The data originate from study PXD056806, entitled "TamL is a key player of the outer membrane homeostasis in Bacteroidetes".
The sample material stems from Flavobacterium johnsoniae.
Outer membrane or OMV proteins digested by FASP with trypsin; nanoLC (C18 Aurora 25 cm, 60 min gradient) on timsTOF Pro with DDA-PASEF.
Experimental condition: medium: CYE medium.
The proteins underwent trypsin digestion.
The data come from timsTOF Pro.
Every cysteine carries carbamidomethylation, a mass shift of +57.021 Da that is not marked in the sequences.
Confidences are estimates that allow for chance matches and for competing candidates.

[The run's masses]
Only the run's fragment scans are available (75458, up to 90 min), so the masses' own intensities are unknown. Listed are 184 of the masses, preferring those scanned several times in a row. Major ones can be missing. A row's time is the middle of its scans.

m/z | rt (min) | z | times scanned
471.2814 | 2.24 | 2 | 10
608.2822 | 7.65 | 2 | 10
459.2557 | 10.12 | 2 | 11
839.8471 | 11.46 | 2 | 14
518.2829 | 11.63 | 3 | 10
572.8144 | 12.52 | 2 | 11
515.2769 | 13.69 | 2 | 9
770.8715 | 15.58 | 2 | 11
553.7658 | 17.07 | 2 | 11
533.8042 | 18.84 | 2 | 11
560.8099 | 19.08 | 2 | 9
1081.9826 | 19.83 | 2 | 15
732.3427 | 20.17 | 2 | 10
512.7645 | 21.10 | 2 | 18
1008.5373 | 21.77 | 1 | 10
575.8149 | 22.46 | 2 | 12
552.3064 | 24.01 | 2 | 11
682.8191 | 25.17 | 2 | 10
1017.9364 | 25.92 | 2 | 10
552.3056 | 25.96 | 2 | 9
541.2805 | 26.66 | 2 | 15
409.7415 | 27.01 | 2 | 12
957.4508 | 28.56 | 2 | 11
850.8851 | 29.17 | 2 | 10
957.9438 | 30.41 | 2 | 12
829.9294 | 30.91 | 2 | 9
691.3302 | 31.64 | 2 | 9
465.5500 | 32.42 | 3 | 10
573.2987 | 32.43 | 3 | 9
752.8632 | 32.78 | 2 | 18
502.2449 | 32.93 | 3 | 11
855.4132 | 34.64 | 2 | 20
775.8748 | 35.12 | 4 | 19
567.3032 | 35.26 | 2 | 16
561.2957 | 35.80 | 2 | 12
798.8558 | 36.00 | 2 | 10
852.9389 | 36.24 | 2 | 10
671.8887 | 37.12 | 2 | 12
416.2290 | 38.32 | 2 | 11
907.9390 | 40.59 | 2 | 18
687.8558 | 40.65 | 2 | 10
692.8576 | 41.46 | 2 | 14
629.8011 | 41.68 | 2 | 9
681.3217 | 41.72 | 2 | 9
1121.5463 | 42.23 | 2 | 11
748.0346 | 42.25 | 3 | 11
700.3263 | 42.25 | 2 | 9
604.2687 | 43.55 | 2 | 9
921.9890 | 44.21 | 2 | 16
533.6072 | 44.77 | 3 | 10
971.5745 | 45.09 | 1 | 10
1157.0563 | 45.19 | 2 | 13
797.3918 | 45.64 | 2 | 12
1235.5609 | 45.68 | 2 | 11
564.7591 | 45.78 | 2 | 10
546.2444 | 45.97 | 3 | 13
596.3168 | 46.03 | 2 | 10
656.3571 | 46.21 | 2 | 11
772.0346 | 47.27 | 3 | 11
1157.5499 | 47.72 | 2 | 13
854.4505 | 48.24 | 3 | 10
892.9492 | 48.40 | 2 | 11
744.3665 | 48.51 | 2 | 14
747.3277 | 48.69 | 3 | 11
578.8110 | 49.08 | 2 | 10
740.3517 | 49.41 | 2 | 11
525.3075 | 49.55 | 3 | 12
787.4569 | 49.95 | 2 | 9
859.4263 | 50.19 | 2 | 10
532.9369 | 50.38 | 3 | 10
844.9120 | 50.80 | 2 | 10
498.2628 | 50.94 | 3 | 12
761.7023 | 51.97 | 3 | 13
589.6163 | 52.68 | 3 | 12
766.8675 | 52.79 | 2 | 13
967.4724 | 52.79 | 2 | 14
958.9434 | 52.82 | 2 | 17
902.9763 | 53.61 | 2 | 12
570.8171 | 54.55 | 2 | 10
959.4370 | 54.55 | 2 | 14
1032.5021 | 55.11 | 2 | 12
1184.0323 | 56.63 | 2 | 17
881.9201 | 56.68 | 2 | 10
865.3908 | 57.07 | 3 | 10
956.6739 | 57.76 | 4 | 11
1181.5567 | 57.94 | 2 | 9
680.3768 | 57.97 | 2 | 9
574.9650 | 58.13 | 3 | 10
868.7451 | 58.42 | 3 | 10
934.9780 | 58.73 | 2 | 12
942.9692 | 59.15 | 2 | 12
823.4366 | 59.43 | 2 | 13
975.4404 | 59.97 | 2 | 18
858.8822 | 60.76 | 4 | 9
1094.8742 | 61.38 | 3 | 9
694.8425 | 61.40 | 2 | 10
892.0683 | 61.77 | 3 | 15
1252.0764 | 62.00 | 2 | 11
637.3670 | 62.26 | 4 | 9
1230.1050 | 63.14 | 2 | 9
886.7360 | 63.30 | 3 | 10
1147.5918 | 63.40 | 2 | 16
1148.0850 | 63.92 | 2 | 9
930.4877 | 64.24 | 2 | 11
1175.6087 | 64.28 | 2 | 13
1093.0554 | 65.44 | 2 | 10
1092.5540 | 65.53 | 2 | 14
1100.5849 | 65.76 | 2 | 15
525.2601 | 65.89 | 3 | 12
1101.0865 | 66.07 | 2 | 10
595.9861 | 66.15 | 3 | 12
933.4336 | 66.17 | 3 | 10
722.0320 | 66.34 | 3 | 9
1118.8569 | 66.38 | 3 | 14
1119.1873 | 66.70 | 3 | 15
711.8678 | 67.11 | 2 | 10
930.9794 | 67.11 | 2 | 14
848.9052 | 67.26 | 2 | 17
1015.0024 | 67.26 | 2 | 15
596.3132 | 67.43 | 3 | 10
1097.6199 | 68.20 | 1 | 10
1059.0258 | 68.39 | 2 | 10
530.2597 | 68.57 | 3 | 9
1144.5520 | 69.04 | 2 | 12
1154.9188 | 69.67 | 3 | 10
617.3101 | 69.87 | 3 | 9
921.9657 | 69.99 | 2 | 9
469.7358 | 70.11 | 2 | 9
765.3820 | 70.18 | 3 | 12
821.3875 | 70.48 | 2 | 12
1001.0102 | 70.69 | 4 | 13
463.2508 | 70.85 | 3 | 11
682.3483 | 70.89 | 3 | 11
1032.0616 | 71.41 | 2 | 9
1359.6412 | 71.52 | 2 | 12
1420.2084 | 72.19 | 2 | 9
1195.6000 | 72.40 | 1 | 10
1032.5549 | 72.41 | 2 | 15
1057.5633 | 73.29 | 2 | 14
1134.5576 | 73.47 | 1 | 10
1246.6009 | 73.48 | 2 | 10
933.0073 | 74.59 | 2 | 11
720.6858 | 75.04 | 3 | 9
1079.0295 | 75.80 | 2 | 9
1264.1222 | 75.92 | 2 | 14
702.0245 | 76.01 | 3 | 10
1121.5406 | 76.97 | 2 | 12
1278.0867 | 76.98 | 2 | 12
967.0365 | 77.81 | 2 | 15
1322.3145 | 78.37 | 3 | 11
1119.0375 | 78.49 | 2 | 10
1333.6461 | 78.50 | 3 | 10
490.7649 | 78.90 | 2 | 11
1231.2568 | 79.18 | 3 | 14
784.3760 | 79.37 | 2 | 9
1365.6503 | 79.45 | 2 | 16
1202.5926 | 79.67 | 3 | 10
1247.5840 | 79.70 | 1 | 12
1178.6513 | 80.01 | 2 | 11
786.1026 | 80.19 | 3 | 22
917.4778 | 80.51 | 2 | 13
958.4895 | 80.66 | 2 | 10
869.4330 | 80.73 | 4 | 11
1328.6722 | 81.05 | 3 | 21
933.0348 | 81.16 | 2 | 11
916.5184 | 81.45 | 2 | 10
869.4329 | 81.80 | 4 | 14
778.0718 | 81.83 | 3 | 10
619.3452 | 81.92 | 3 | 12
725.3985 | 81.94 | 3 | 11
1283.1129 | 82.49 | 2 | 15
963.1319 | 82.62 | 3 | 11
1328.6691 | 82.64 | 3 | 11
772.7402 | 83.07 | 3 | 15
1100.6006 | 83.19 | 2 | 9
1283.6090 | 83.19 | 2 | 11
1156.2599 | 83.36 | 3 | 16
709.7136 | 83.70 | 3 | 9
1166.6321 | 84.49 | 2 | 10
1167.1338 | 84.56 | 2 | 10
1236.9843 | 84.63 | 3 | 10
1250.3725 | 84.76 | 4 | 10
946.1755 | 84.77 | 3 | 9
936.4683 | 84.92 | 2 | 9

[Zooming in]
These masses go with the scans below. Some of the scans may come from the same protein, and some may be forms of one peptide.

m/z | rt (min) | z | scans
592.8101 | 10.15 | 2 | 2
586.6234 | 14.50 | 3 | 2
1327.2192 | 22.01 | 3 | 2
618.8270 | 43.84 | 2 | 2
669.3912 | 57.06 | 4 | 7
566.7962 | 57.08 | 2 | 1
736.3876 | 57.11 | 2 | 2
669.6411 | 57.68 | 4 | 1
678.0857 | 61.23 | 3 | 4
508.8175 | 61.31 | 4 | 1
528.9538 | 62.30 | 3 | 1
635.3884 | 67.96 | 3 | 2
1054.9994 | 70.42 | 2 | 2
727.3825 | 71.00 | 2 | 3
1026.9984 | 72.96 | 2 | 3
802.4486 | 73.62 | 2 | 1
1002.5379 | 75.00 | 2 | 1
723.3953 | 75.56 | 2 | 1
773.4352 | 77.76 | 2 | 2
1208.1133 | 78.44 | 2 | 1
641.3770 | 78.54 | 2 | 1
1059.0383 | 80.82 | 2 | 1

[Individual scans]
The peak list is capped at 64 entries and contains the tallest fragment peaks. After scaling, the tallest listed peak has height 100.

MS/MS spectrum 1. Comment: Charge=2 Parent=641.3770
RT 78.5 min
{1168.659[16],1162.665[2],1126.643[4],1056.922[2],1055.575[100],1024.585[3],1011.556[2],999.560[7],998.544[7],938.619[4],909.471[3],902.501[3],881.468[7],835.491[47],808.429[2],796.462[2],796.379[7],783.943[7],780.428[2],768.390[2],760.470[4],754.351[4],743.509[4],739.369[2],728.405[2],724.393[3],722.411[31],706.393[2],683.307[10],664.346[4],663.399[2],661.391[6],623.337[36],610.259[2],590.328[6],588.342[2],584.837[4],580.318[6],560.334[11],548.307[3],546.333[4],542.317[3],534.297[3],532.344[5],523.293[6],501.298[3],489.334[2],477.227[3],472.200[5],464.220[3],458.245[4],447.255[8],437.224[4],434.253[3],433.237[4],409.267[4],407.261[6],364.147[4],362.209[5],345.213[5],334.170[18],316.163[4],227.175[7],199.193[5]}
Ion assignments:
ion	m/z
y3 +FIK	407.261
y5 +TD	623.337
y6 +V	722.411
y7 +L	835.491
y8 +Y	998.544
y9 +G	1055.575
y10 +I	1168.659
y10++	584.837
b2 +LI	227.175
b4 +GY	447.255
b5 +L	560.334
b7 +VT	760.470
internal TDF	364.147
Suggested sequence: LIGYLVTDFIK (very strong, 99%)
Source protein: Formiminoglutamase (SAMN05444388_10242, A0A1M5ICE9)

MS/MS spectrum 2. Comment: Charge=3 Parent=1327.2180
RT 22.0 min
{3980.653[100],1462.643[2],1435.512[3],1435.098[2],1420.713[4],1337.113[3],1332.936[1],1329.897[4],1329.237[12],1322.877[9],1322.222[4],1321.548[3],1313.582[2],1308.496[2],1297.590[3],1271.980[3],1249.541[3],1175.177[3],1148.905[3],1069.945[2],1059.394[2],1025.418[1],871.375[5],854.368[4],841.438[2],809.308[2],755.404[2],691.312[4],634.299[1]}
Ion assignments: no assignments
Suggested sequence: no peptide assigned

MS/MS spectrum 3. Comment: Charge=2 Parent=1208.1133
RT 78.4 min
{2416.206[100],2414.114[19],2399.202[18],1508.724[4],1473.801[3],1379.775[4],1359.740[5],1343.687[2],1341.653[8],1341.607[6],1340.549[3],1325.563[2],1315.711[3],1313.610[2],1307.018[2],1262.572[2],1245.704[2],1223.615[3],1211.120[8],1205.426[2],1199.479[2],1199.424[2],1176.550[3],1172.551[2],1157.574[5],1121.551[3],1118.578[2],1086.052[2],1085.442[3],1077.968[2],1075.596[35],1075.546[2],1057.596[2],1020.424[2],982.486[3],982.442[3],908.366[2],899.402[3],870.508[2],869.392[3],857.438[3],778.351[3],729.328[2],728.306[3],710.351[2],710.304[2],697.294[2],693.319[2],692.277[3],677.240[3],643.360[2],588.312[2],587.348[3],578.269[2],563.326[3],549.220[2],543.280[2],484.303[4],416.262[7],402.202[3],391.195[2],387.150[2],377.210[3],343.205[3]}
Ion assignments:
ion	m/z
y3 +LQR	416.262
y4 +F	563.326
y10	1075.596
y12 +GI	1245.704
y13 +N	1359.740
y21++	1157.574
b6	728.306
b14	1508.724
y10-H2O	1057.596
y20-NH3++	1075.546
b6-H2O	710.304
Suggested sequence: TFMNSFNTLNGIPATGSVFLQR (strong, 90%)
Source protein: beta-glucosidase (Fjoh_3861, A5FD44)

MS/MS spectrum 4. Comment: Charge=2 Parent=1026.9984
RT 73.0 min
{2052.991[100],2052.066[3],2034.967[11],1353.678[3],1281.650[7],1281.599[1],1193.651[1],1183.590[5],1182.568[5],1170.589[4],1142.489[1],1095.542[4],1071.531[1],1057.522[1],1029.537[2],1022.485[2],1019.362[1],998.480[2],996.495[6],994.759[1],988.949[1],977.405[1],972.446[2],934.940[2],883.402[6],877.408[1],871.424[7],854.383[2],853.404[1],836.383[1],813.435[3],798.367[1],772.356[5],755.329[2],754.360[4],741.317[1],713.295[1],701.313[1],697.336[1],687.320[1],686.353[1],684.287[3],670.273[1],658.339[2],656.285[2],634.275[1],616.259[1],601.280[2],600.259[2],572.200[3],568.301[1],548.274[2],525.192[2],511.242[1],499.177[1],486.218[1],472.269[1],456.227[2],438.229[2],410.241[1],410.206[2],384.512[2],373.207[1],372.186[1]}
Ion assignments:
ion	m/z
y3 +QYK	438.229
y5 +MQ	697.336
y6 +G	754.360
y7 +E	883.402
y8 +L	996.495
y9 +V	1095.542
y9++	548.274
y10 +S	1182.568
y11 +V	1281.650
y17++	934.940
b5	486.218
b6 +N	600.259
b7 +T	701.313
b8 +A	772.356
b9 +V	871.424
b11 +SV	1057.522
b12 +L	1170.589
b7-NH3	684.287
b8-NH3	755.329
b9-H2O	853.404
b9-NH3	854.383
parent	2052.991
Suggested sequence: IAADDNTAVSVLEGMQQYK (very strong, 99%)
Source protein: beta-glucosidase (Fjoh_3861, A5FD44)

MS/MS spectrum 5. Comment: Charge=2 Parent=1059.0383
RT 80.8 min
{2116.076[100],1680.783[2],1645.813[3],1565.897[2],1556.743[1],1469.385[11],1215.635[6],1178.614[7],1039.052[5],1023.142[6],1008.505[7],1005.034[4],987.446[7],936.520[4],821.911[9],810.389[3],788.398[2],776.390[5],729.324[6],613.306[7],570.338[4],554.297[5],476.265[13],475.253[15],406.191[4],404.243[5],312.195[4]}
Ion assignments:
ion	m/z
y4	570.338
y8	1008.505
y10 +GL	1178.614
y14++	821.911
b3 +TPL	312.195
b4 +Y	475.253
b7 +PFG	776.390
b5-H2O	554.297
Suggested sequence: TPLYPFGYGLSYTSFIYK (strong, 90%)
Source protein: beta-glucosidase (Fjoh_3861, A5FD44)

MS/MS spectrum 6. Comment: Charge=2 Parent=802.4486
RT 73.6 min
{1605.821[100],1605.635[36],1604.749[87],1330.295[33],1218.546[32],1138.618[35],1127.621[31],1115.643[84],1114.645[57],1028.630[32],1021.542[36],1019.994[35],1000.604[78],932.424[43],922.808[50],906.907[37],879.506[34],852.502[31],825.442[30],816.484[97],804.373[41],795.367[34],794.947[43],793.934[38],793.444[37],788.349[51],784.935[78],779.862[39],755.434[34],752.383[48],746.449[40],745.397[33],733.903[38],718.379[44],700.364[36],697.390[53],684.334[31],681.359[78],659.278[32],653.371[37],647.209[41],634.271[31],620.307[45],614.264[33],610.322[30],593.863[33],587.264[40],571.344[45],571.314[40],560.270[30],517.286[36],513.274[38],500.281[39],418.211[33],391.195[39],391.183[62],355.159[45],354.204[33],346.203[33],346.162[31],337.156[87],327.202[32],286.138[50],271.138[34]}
Ion assignments:
ion	m/z
y8	816.484
y10 +LA	1000.604
y11 +N	1114.645
b4	391.183
b3-H2O	286.138
b6-NH3	587.264
b7-NH3	700.364
parent-H2O++	793.444
parent-NH3++	793.934
Suggested sequence: TTTSVNLAASLGVLEK (strong, 90%)
Source protein: Chromosome partitioning protein (SAMN05444388_103185, A0A1M7DNX8)

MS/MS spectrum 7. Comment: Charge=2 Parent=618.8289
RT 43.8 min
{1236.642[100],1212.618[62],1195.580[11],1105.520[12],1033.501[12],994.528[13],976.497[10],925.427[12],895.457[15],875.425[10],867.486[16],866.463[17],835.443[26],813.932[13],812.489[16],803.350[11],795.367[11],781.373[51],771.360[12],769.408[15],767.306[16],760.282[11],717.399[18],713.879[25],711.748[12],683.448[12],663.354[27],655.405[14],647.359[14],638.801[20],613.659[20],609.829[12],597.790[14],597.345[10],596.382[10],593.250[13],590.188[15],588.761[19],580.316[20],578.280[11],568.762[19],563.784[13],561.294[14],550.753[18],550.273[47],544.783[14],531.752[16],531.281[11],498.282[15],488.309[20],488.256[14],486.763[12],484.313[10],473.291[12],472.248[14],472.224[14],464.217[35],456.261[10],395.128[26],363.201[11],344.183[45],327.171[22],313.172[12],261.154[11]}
Ion assignments:
ion	m/z
y4	488.309
y8-NH3	976.497
y8-H2O++	488.256
parent-H2O++	609.829
parent	1236.642
Suggested sequence: DKQVYDDIIK (very weak, 30%); alternatively DKQVYDDILK (very weak, 30%)
Source protein: Transcriptional regulator, TetR family (Fjoh_4925, A5FA47), if the peptide is right

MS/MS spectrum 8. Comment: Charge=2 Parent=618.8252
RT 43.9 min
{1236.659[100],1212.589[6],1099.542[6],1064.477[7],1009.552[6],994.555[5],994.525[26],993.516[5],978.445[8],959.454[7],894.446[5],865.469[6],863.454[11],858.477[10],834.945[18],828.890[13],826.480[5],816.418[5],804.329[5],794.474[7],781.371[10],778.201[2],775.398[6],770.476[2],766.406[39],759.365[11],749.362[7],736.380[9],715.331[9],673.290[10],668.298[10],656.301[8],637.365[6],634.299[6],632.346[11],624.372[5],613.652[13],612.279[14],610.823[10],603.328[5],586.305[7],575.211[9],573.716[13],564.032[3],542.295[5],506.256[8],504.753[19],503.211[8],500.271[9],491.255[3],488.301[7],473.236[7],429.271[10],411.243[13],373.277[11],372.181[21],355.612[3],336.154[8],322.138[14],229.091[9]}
Ion assignments:
ion	m/z
y3 +IIK	373.277
y4 +D	488.301
y5 +D	603.328
y6 +Y	766.406
y7 +V	865.469
y8 +Q	993.516
b3 +DKQ	372.181
y5-NH3	586.305
y6-NH3	749.362
b8-H2O	959.454
Suggested sequence: DKQVYDDIIK (weak, 50%); alternatively DKQVYDDILK (weak, 50%)
Source protein: Transcriptional regulator, TetR family (Fjoh_4925, A5FA47)

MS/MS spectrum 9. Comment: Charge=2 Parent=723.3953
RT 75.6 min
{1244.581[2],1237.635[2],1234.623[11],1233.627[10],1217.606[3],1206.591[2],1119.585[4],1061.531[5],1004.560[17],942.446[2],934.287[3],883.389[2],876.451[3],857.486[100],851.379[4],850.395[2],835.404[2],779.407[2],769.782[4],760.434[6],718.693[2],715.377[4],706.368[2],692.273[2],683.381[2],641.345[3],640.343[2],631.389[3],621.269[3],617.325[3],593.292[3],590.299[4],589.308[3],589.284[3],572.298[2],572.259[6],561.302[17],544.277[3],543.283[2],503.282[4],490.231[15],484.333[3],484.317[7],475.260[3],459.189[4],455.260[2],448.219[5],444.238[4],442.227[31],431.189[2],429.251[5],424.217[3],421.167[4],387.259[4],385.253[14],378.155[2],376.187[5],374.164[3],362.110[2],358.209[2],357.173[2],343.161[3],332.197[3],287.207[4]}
Ion assignments:
ion	m/z
y3 +PIR	385.253
y4 +V	484.317
y5 +F	631.389
y6 +E	760.434
y7 +P	857.486
y7++	429.251
y8 +F	1004.560
y9 +D	1119.585
y10 +N	1233.627
y10++	617.325
b4	442.227
b5 +F	589.308
b9	1061.531
b4-H2O	424.217
a5	561.302
internal EFV	376.187
internal PEFVPI	683.381
y10 isotope	1234.623
Suggested sequence: IVNDFPEFVPIR (very strong, 99%)
Source protein: AAA ATPase (Fjoh_4877, A5FA88)

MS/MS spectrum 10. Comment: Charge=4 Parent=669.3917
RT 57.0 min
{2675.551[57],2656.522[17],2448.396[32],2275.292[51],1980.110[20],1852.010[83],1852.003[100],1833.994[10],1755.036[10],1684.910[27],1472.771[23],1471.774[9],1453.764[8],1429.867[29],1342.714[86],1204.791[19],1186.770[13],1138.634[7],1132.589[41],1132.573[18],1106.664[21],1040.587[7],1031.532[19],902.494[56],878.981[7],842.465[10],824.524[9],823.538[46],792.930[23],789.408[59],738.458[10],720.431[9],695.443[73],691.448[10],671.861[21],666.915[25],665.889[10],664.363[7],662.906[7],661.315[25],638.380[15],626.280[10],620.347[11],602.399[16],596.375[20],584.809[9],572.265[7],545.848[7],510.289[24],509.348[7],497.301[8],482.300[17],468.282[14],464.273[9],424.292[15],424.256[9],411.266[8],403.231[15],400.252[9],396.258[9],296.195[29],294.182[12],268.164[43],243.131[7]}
Ion assignments:
ion	m/z
y4	403.231
y6 +EE	661.315
y7 +K	789.408
y8 +I	902.494
y9 +E	1031.532
y10 +T	1132.589
y12 +PI	1342.714
y12++	671.861
y13 +E	1471.774
y14++ +I	792.930
y15++ +V	842.465
y17 +PA	1852.003
y18 +K	1980.110
y21 +PVV	2275.292
b4	400.252
b5 +P	497.301
b6 +V	596.375
b7 +V	695.443
b8 +K	823.538
b11++ +PAV	545.848
b12++ +I	602.399
b13++ +E	666.915
b14 +P	1429.867
y13-H2O	1453.764
y17-H2O	1833.994
b12-NH3	1186.770
b17-H2O	1755.036
internal IE	243.131
internal APV	268.164
internal PVV	296.195
internal VKPA	396.258
internal PVVK	424.292
internal PAVIE	510.289
Suggested sequence: KVTAPVVKPAVIEPITEIKEENAAK (very strong, 99%)
Source protein: Uncharacterized protein (SAMN05444388_102164, A0A1M5ILU5)

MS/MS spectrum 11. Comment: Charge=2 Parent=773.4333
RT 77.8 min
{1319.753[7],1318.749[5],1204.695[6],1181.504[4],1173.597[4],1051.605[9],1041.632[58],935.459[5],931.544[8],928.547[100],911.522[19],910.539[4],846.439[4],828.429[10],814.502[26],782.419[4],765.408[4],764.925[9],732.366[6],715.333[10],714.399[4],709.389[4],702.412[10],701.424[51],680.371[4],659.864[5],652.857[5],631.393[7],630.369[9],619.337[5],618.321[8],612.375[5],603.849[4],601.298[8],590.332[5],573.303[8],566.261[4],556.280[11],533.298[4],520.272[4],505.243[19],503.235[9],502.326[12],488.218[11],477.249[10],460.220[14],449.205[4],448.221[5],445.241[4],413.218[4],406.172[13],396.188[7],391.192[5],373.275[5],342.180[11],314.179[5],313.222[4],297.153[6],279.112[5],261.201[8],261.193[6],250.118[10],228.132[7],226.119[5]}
Ion assignments:
ion	m/z
y3 +IIK	373.275
y4 +E	502.326
y6 +AQ	701.424
y7 +L	814.502
y8 +N	928.547
y9 +I	1041.632
y10 +Y	1204.695
y11 +N	1318.749
y11++	659.864
b3 +GAV	228.132
b4 +N	342.180
b5 +Y	505.243
b6 +I	618.321
b7 +N	732.366
b11	1173.597
y5-H2O	612.375
y8-H2O	910.539
y8-NH3	911.522
b5-NH3	488.218
b6-NH3	601.298
b7-NH3	715.333
b8-NH3	828.429
a5	477.249
a6	590.332
parent-NH3++	764.925
internal AVNY	448.221
y11 isotope	1319.753
Suggested sequence: GAVNYINLAQEIIK (very strong, 99%)
Source protein: Chromosome partitioning protein (SAMN05444388_103185, A0A1M7DNX8)

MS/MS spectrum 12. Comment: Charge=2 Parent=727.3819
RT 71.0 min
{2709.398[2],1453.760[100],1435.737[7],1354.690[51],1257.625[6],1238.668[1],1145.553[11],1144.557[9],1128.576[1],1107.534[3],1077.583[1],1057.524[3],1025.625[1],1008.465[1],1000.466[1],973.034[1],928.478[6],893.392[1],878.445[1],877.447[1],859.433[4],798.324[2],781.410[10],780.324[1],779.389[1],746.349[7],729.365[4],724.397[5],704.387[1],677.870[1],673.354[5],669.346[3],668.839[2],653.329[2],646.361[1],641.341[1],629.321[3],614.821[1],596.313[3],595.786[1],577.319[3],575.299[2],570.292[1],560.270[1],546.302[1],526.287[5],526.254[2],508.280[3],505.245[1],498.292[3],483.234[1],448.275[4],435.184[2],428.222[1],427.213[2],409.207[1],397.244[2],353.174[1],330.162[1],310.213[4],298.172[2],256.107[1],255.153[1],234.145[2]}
Ion assignments:
ion	m/z
y2 +SK	234.145
y4 +TI	448.275
y5 +E	577.319
y6 +F	724.397
y7 +G	781.410
y8 +F	928.478
y9 +E	1057.524
y10 +S	1144.557
y11 +I	1257.625
y11++	629.321
y12 +P	1354.690
b3 +VPI	310.213
b4 +S	397.244
b5 +E	526.287
b6 +F	673.354
b8 +GF	877.447
b10 +ET	1107.534
y12-H2O++	668.839
b5-H2O	508.280
b8-H2O	859.433
a5	498.292
parent	1453.760
y10 isotope	1145.553
Suggested sequence: VPISEFGFETISK (very strong, 99%)
Source protein: AAA ATPase (Fjoh_4877, A5FA88)

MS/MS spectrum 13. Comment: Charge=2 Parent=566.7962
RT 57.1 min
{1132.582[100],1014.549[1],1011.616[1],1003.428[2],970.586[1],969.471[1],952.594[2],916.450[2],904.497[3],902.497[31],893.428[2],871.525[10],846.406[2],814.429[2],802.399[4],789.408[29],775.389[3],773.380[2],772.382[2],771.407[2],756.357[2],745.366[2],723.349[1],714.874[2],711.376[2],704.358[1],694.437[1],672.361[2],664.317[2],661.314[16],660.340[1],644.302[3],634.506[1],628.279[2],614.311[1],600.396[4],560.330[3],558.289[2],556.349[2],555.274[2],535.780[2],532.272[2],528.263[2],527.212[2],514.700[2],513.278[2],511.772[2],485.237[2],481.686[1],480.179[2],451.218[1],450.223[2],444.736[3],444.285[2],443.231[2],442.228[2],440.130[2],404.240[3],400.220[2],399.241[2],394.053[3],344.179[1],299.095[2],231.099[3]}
Relative to scan 10, this peptide measures about 1541.96 Da lighter. The peaks in common include that scan's y6, y7 and y8.
Ion assignments:
ion	m/z
y5	532.272
y6 +E	661.314
y7 +K	789.408
y8 +I	902.497
b2 +TE	231.099
b3 +I	344.179
y7-H2O	771.407
y7-NH3	772.382
y8-NH3++	443.231
b9-NH3++	485.237
parent-NH3++	558.289
parent	1132.582
y7-NH3 isotope	773.380
Suggested sequence: TEIKEENAAK (weak, 60%)
Source protein: Uncharacterized protein (SAMN05444388_102164, A0A1M5ILU5), if the peptide is right

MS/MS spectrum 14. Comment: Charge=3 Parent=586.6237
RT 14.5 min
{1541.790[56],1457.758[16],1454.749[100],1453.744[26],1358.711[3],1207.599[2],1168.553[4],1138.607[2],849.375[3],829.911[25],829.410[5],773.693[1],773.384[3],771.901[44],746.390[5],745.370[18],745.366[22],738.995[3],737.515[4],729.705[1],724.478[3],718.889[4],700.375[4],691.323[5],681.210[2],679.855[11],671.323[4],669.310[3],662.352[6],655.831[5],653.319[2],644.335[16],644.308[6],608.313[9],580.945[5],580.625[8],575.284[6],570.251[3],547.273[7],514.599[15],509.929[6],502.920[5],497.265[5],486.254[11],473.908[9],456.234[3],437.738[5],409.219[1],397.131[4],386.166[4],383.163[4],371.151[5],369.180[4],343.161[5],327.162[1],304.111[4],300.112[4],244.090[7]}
Ion assignments:
ion	m/z
y7	745.370
y11++	608.313
y14 +PAA	1454.749
y15 +S	1541.790
y15+++	514.599
b3 +TDS	304.111
b14++	691.323
b4-H2O	383.163
parent-H2O+++	580.625
parent-NH3+++	580.945
internal SPAA	327.162
internal ENV	343.161
internal AAEN	386.166
Suggested sequence: TDSPAAENVKPAAEETK (strong, 90%)
Source protein: Uncharacterized protein (SAMN05444388_102164, A0A1M5ILU5)

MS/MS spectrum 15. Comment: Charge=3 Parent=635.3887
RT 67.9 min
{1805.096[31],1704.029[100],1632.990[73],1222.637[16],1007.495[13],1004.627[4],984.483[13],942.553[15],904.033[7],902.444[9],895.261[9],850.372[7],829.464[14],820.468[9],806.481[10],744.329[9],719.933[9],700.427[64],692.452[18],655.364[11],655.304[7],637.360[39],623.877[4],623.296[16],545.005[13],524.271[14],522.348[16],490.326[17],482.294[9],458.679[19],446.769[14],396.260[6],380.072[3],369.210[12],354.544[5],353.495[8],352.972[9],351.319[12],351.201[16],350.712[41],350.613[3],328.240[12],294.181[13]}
Ion assignments:
ion	m/z
y6	700.427
y6++	350.712
y7 +E	829.464
y8 +I	942.553
y15	1632.990
y15+++	545.005
y16 +A	1704.029
y17 +T	1805.096
b4	369.210
b4-H2O	351.201
internal VKPA	396.260
Suggested sequence: VTAPVVKPAVIEPITEIK (strong, 90%)
Source protein: Uncharacterized protein (SAMN05444388_102164, A0A1M5ILU5)

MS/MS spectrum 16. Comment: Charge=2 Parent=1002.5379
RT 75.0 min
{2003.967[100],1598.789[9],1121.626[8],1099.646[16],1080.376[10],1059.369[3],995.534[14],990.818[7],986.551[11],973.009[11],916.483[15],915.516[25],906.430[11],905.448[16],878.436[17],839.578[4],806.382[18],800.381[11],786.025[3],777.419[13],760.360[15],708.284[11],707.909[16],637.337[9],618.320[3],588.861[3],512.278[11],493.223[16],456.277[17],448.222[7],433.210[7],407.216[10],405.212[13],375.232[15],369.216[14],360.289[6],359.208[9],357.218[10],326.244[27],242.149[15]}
Ion assignments:
ion	m/z
y8	915.516
y9 +A	986.551
y10 +L	1099.646
b4	493.223
b8	905.448
y3-H2O	357.218
b7-NH3	760.360
Suggested sequence: YSEIGNLQLAEAQVIIDK (weak, 60%)
Source protein: AAA ATPase (Fjoh_4877, A5FA88), if the peptide is right

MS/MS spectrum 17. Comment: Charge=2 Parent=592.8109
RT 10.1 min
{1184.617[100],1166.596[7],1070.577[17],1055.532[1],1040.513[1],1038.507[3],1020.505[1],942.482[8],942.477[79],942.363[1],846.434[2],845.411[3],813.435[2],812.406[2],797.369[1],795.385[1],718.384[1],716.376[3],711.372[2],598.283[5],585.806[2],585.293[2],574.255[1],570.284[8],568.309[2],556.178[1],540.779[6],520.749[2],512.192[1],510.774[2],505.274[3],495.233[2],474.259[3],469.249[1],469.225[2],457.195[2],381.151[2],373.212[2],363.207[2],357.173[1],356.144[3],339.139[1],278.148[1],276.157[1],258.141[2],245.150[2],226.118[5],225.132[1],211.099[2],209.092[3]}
Ion assignments:
ion	m/z
y2 +EK	276.157
y3 +P	373.212
y4 +T	474.259
y6 +EI	716.376
y7 +E	845.411
y8 +P	942.477
y9 +K	1070.577
b4	469.249
b5 +E	598.283
b6 +I	711.372
b7 +T	812.406
b9 +PE	1038.507
y2-H2O	258.141
b2-H2O	225.132
b2-NH3	226.118
b7-NH3	795.385
b9-H2O	1020.505
parent	1184.617
internal PEE	356.144
Suggested sequence: NKPEEITPEK (very strong, 99%)
Source protein: Uncharacterized protein (SAMN05444388_102164, A0A1M5ILU5)

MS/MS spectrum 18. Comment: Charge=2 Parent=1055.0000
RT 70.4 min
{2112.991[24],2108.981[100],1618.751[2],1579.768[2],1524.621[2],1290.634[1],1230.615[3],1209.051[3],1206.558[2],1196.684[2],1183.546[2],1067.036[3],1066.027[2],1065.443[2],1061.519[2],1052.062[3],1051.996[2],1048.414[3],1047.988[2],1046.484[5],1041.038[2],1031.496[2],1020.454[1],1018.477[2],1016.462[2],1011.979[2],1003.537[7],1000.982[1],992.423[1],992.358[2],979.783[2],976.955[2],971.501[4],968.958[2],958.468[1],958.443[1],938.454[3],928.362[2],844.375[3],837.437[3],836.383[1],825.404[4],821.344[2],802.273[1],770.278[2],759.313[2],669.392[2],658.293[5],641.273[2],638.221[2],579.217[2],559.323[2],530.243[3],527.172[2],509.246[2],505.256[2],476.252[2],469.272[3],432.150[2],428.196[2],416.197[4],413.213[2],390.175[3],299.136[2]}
Ion assignments:
ion	m/z
y5	469.272
y7 +VT	669.392
y14	1579.768
y17++ +QMN	976.955
b4	416.197
b5 +N	530.243
b6 +Q	658.293
b9 +YNG	992.423
b6-NH3	641.273
parent-NH3++	1046.484
parent	2108.981
Suggested sequence: VGQMNQYNGFWDVTGPAPK (strong, 90%)
Source protein: a variant or close relative of beta-glucosidase (Fjoh_3861, A5FD44)

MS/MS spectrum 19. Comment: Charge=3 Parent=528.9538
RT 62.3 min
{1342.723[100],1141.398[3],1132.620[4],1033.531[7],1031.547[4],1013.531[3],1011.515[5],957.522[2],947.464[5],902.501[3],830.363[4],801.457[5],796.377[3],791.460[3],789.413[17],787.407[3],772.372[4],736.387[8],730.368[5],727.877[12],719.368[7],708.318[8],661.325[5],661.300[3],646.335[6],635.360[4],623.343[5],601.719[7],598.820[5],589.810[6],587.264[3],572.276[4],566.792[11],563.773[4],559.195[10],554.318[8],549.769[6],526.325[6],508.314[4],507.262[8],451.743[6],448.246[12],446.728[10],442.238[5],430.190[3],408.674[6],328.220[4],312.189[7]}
Compared with scan 10, the neutral mass is about 1089.70 Da lighter. Recurring here: that scan's y6, y7, y8, y9 and y12.
Ion assignments:
ion	m/z
y6	661.325
y7 +K	789.413
y8 +I	902.501
y8++	451.743
y9 +E	1031.547
y10++ +T	566.792
y11++ +I	623.343
y12 +P	1342.723
y12+++	448.246
y13++ +E	736.387
b5	554.318
y7-NH3	772.372
y9-H2O	1013.531
y9-H2O++	507.262
y13-NH3++	727.877
a3	312.189
a5	526.325
Suggested sequence: IEPITEIKEENAAK (very strong, 99%)
Source protein: Uncharacterized protein (SAMN05444388_102164, A0A1M5ILU5)

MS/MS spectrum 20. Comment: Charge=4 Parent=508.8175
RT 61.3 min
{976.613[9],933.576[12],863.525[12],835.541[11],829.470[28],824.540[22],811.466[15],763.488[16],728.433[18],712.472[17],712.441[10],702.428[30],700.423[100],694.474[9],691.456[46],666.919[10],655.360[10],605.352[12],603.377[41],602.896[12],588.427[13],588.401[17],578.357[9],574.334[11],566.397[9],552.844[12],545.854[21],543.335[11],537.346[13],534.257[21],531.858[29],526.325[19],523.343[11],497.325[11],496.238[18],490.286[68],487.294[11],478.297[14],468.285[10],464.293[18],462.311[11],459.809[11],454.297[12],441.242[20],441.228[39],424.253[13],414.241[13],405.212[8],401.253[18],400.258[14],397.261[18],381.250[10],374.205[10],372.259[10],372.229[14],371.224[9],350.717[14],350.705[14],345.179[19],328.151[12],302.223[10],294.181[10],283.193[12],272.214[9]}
Relative to scan 15, this peptide measures about 128.10 Da heavier. Shared peaks include scan 15's y6, y6++ and y7.
Ion assignments:
ion	m/z
y4	490.286
y5 +I	603.377
y6 +P	700.423
y6++	350.717
y7 +E	829.470
y11++	605.352
b4	400.258
b11++	545.854
b13++ +IE	666.919
y3-H2O	371.224
y7-H2O	811.466
b11-NH3++	537.346
a4	372.259
internal PAVI	381.250
Suggested sequence: KVTAPVVKPAVIEPITEIK (strong, 90%)
Source protein: Uncharacterized protein (SAMN05444388_102164, A0A1M5ILU5)

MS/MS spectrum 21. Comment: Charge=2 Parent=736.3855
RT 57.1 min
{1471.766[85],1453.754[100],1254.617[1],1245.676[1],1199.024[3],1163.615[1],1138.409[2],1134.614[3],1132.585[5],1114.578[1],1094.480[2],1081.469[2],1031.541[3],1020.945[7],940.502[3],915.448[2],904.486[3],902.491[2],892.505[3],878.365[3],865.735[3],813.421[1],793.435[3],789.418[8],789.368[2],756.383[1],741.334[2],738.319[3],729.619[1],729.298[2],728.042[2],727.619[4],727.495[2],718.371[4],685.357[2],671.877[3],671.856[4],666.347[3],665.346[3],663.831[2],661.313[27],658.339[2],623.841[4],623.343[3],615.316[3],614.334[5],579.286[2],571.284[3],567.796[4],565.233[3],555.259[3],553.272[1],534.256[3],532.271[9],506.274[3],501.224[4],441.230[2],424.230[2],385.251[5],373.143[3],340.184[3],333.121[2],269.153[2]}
Compared with scan 19, this peptide measures about 113.08 Da lighter. The peaks in common include scan 19's y6, y7, y8, y9 and y11++. Shifted by that mass: that scan's b5 to 441.230 (b4 here).
Ion assignments:
ion	m/z
y5	532.271
y6 +E	661.313
y7 +K	789.418
y8 +I	902.491
y9 +E	1031.541
y10 +T	1132.585
y11 +I	1245.676
y11++	623.343
y12++ +P	671.856
b3 +EPI	340.184
b4 +T	441.230
b8	940.502
b11 +ENA	1254.617
y10-H2O	1114.578
y11-H2O++	614.334
b6-H2O	665.346
b7-H2O	793.435
parent	1471.766
y11++ isotope	623.841
Suggested sequence: EPITEIKEENAAK (very strong, 99%)
Source protein: Uncharacterized protein (SAMN05444388_102164, A0A1M5ILU5)

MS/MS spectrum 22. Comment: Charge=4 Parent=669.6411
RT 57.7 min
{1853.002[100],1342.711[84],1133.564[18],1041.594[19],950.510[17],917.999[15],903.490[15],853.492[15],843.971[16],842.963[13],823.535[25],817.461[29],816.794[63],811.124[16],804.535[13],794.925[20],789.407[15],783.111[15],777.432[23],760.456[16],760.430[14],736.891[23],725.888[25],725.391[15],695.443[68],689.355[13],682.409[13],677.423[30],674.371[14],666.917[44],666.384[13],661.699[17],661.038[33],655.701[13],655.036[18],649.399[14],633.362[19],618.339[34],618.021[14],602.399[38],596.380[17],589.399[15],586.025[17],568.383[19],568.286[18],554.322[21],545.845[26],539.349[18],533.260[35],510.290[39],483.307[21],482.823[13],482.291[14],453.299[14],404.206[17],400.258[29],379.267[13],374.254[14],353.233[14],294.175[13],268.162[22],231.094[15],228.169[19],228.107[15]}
Against scan 10, the neutral mass is about 1.00 Da heavier. Recurring here: that scan's b4, b6, b7, b8, b11++, b12++ and b13++. Moved by the same mass, divided by the ion's charge: scan 10's y8 to 903.490, y10 to 1133.564, y15++ to 842.963, y17 to 1853.002.
Ion assignments:
ion	m/z
y4	404.206
y5 +E	533.260
y8 +IKE	903.490
y10 +TE	1133.564
y13++ +EPI	736.891
y15++ +VI	842.963
y17 +PA	1853.002
y17+++	618.339
y18+++ +K	661.038
y22+++	783.111
y23+++ +T	816.794
b2 +KV	228.169
b4 +TA	400.258
b6 +PV	596.380
b7 +V	695.443
b8 +K	823.535
b11++ +PAV	545.845
b12++ +I	602.399
b13++ +E	666.917
y17-H2O++	917.999
b7-H2O	677.423
a6	568.383
internal PITEI	554.322
Suggested sequence: KVTAPVVKPAVIEPITEIKEEN(+0.98)AAK (weak, 50%); alternatively KVTAPVVKPAVIEPITEIKEENAAK isolated at M+1 (very weak, 10%)
Source protein: Uncharacterized protein (SAMN05444388_102164, A0A1M5ILU5), if the peptide is right

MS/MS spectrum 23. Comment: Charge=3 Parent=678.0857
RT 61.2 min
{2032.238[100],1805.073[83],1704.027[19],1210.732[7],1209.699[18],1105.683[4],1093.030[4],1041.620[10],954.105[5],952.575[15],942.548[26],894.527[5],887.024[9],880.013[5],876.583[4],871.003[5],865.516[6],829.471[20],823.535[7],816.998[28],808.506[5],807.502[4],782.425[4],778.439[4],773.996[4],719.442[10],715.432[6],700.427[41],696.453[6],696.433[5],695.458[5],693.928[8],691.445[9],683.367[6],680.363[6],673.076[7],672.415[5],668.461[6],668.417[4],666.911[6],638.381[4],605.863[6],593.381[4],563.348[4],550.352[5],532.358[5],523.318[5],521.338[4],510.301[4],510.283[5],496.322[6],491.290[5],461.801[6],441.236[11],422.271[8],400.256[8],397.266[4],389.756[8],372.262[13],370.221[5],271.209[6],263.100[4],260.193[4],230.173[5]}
Same neutral mass as scan 20, in a different charge state and at about the same time. The peaks in common include scan 20's b4, b13++, y6 and y7.
Ion assignments:
ion	m/z
y2 +IK	260.193
y6	700.427
y7 +E	829.471
y8 +I	942.548
y9 +V	1041.620
y11 +PA	1209.699
y15++	816.998
y16 +A	1704.027
y17 +T	1805.073
y18++ +V	952.575
b4	400.256
b7 +PVV	695.458
b8 +K	823.535
b10++ +PA	496.322
b13++ +VIE	666.911
b14++ +P	715.432
b17++ +ITE	887.024
y17-NH3++	894.527
b12-H2O++	593.381
a4	372.262
parent-NH3+++	672.415
parent	2032.238
internal EPIT	441.236
Suggested sequence: KVTAPVVKPAVIEPITEIK (very strong, 99%)
Source protein: Uncharacterized protein (SAMN05444388_102164, A0A1M5ILU5)

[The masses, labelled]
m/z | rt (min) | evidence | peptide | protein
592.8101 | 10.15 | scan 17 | NKPEEITPEK | Uncharacterized protein (A0A1M5ILU5)
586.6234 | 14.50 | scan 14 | TDSPAAENVKPAAEETK | Uncharacterized protein (A0A1M5ILU5)
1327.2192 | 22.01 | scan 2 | no label | -
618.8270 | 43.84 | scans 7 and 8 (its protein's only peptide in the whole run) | DKQVYDDIIK (I or L uncertain) | Transcriptional regulator, TetR family (A5FA47) (rests on one peptide)
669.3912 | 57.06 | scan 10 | KVTAPVVKPAVIEPITEIKEENAAK | Uncharacterized protein (A0A1M5ILU5)
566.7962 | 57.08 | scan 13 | TEIKEENAAK (uncertain) | Uncharacterized protein (A0A1M5ILU5), if the peptide is right
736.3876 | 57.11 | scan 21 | EPITEIKEENAAK | Uncharacterized protein (A0A1M5ILU5)
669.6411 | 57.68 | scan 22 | KVTAPVVKPAVIEPITEIKEEN(+0.98)AAK (uncertain) | Uncharacterized protein (A0A1M5ILU5), if the peptide is right
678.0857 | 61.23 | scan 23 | KVTAPVVKPAVIEPITEIK | Uncharacterized protein (A0A1M5ILU5)
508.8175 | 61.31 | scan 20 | KVTAPVVKPAVIEPITEIK | Uncharacterized protein (A0A1M5ILU5)
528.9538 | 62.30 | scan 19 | IEPITEIKEENAAK | Uncharacterized protein (A0A1M5ILU5)
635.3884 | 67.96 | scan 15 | VTAPVVKPAVIEPITEIK | Uncharacterized protein (A0A1M5ILU5)
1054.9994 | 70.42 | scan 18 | VGQMNQYNGFWDVTGPAPK | a variant or close relative of beta-glucosidase (A5FD44)
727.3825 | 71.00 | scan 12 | VPISEFGFETISK | AAA ATPase (A5FA88)
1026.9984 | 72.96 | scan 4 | IAADDNTAVSVLEGMQQYK | beta-glucosidase (A5FD44)
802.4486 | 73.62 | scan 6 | TTTSVNLAASLGVLEK | Chromosome partitioning protein (A0A1M7DNX8)
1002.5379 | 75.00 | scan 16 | YSEIGNLQLAEAQVIIDK (uncertain) | AAA ATPase (A5FA88), if the peptide is right
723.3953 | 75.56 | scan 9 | IVNDFPEFVPIR | AAA ATPase (A5FA88)
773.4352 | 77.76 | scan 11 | GAVNYINLAQEIIK | Chromosome partitioning protein (A0A1M7DNX8)
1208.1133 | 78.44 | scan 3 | TFMNSFNTLNGIPATGSVFLQR | beta-glucosidase (A5FD44)
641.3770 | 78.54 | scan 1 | LIGYLVTDFIK | Formiminoglutamase (A0A1M5ICE9)
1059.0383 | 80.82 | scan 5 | TPLYPFGYGLSYTSFIYK | beta-glucosidase (A5FD44)

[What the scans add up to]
- Scans 3, 4, 5 and 18: 4 peptides of beta-glucosidase (Fjoh_3861, A5FD44) or of its close relatives.
- Scans 6 and 11: 2 peptides of Chromosome partitioning protein (SAMN05444388_103185, A0A1M7DNX8). These scans cover residues 17-32 and 238-251 of its 255 residues.
- Scans 9 and 12: 2 peptides of AAA ATPase (Fjoh_4877, A5FA88). These scans cover residues 476-488 and 571-582 of its 591 residues. Scan 16 may belong here too.
- Scans 10, 14, 15, 17, 19, 20, 21 and 23: 7 peptides of Uncharacterized protein (SAMN05444388_102164, A0A1M5ILU5). These scans cover residues 3-29 and 90-114 of its 206 residues. Scans 13 and 22 may belong here too.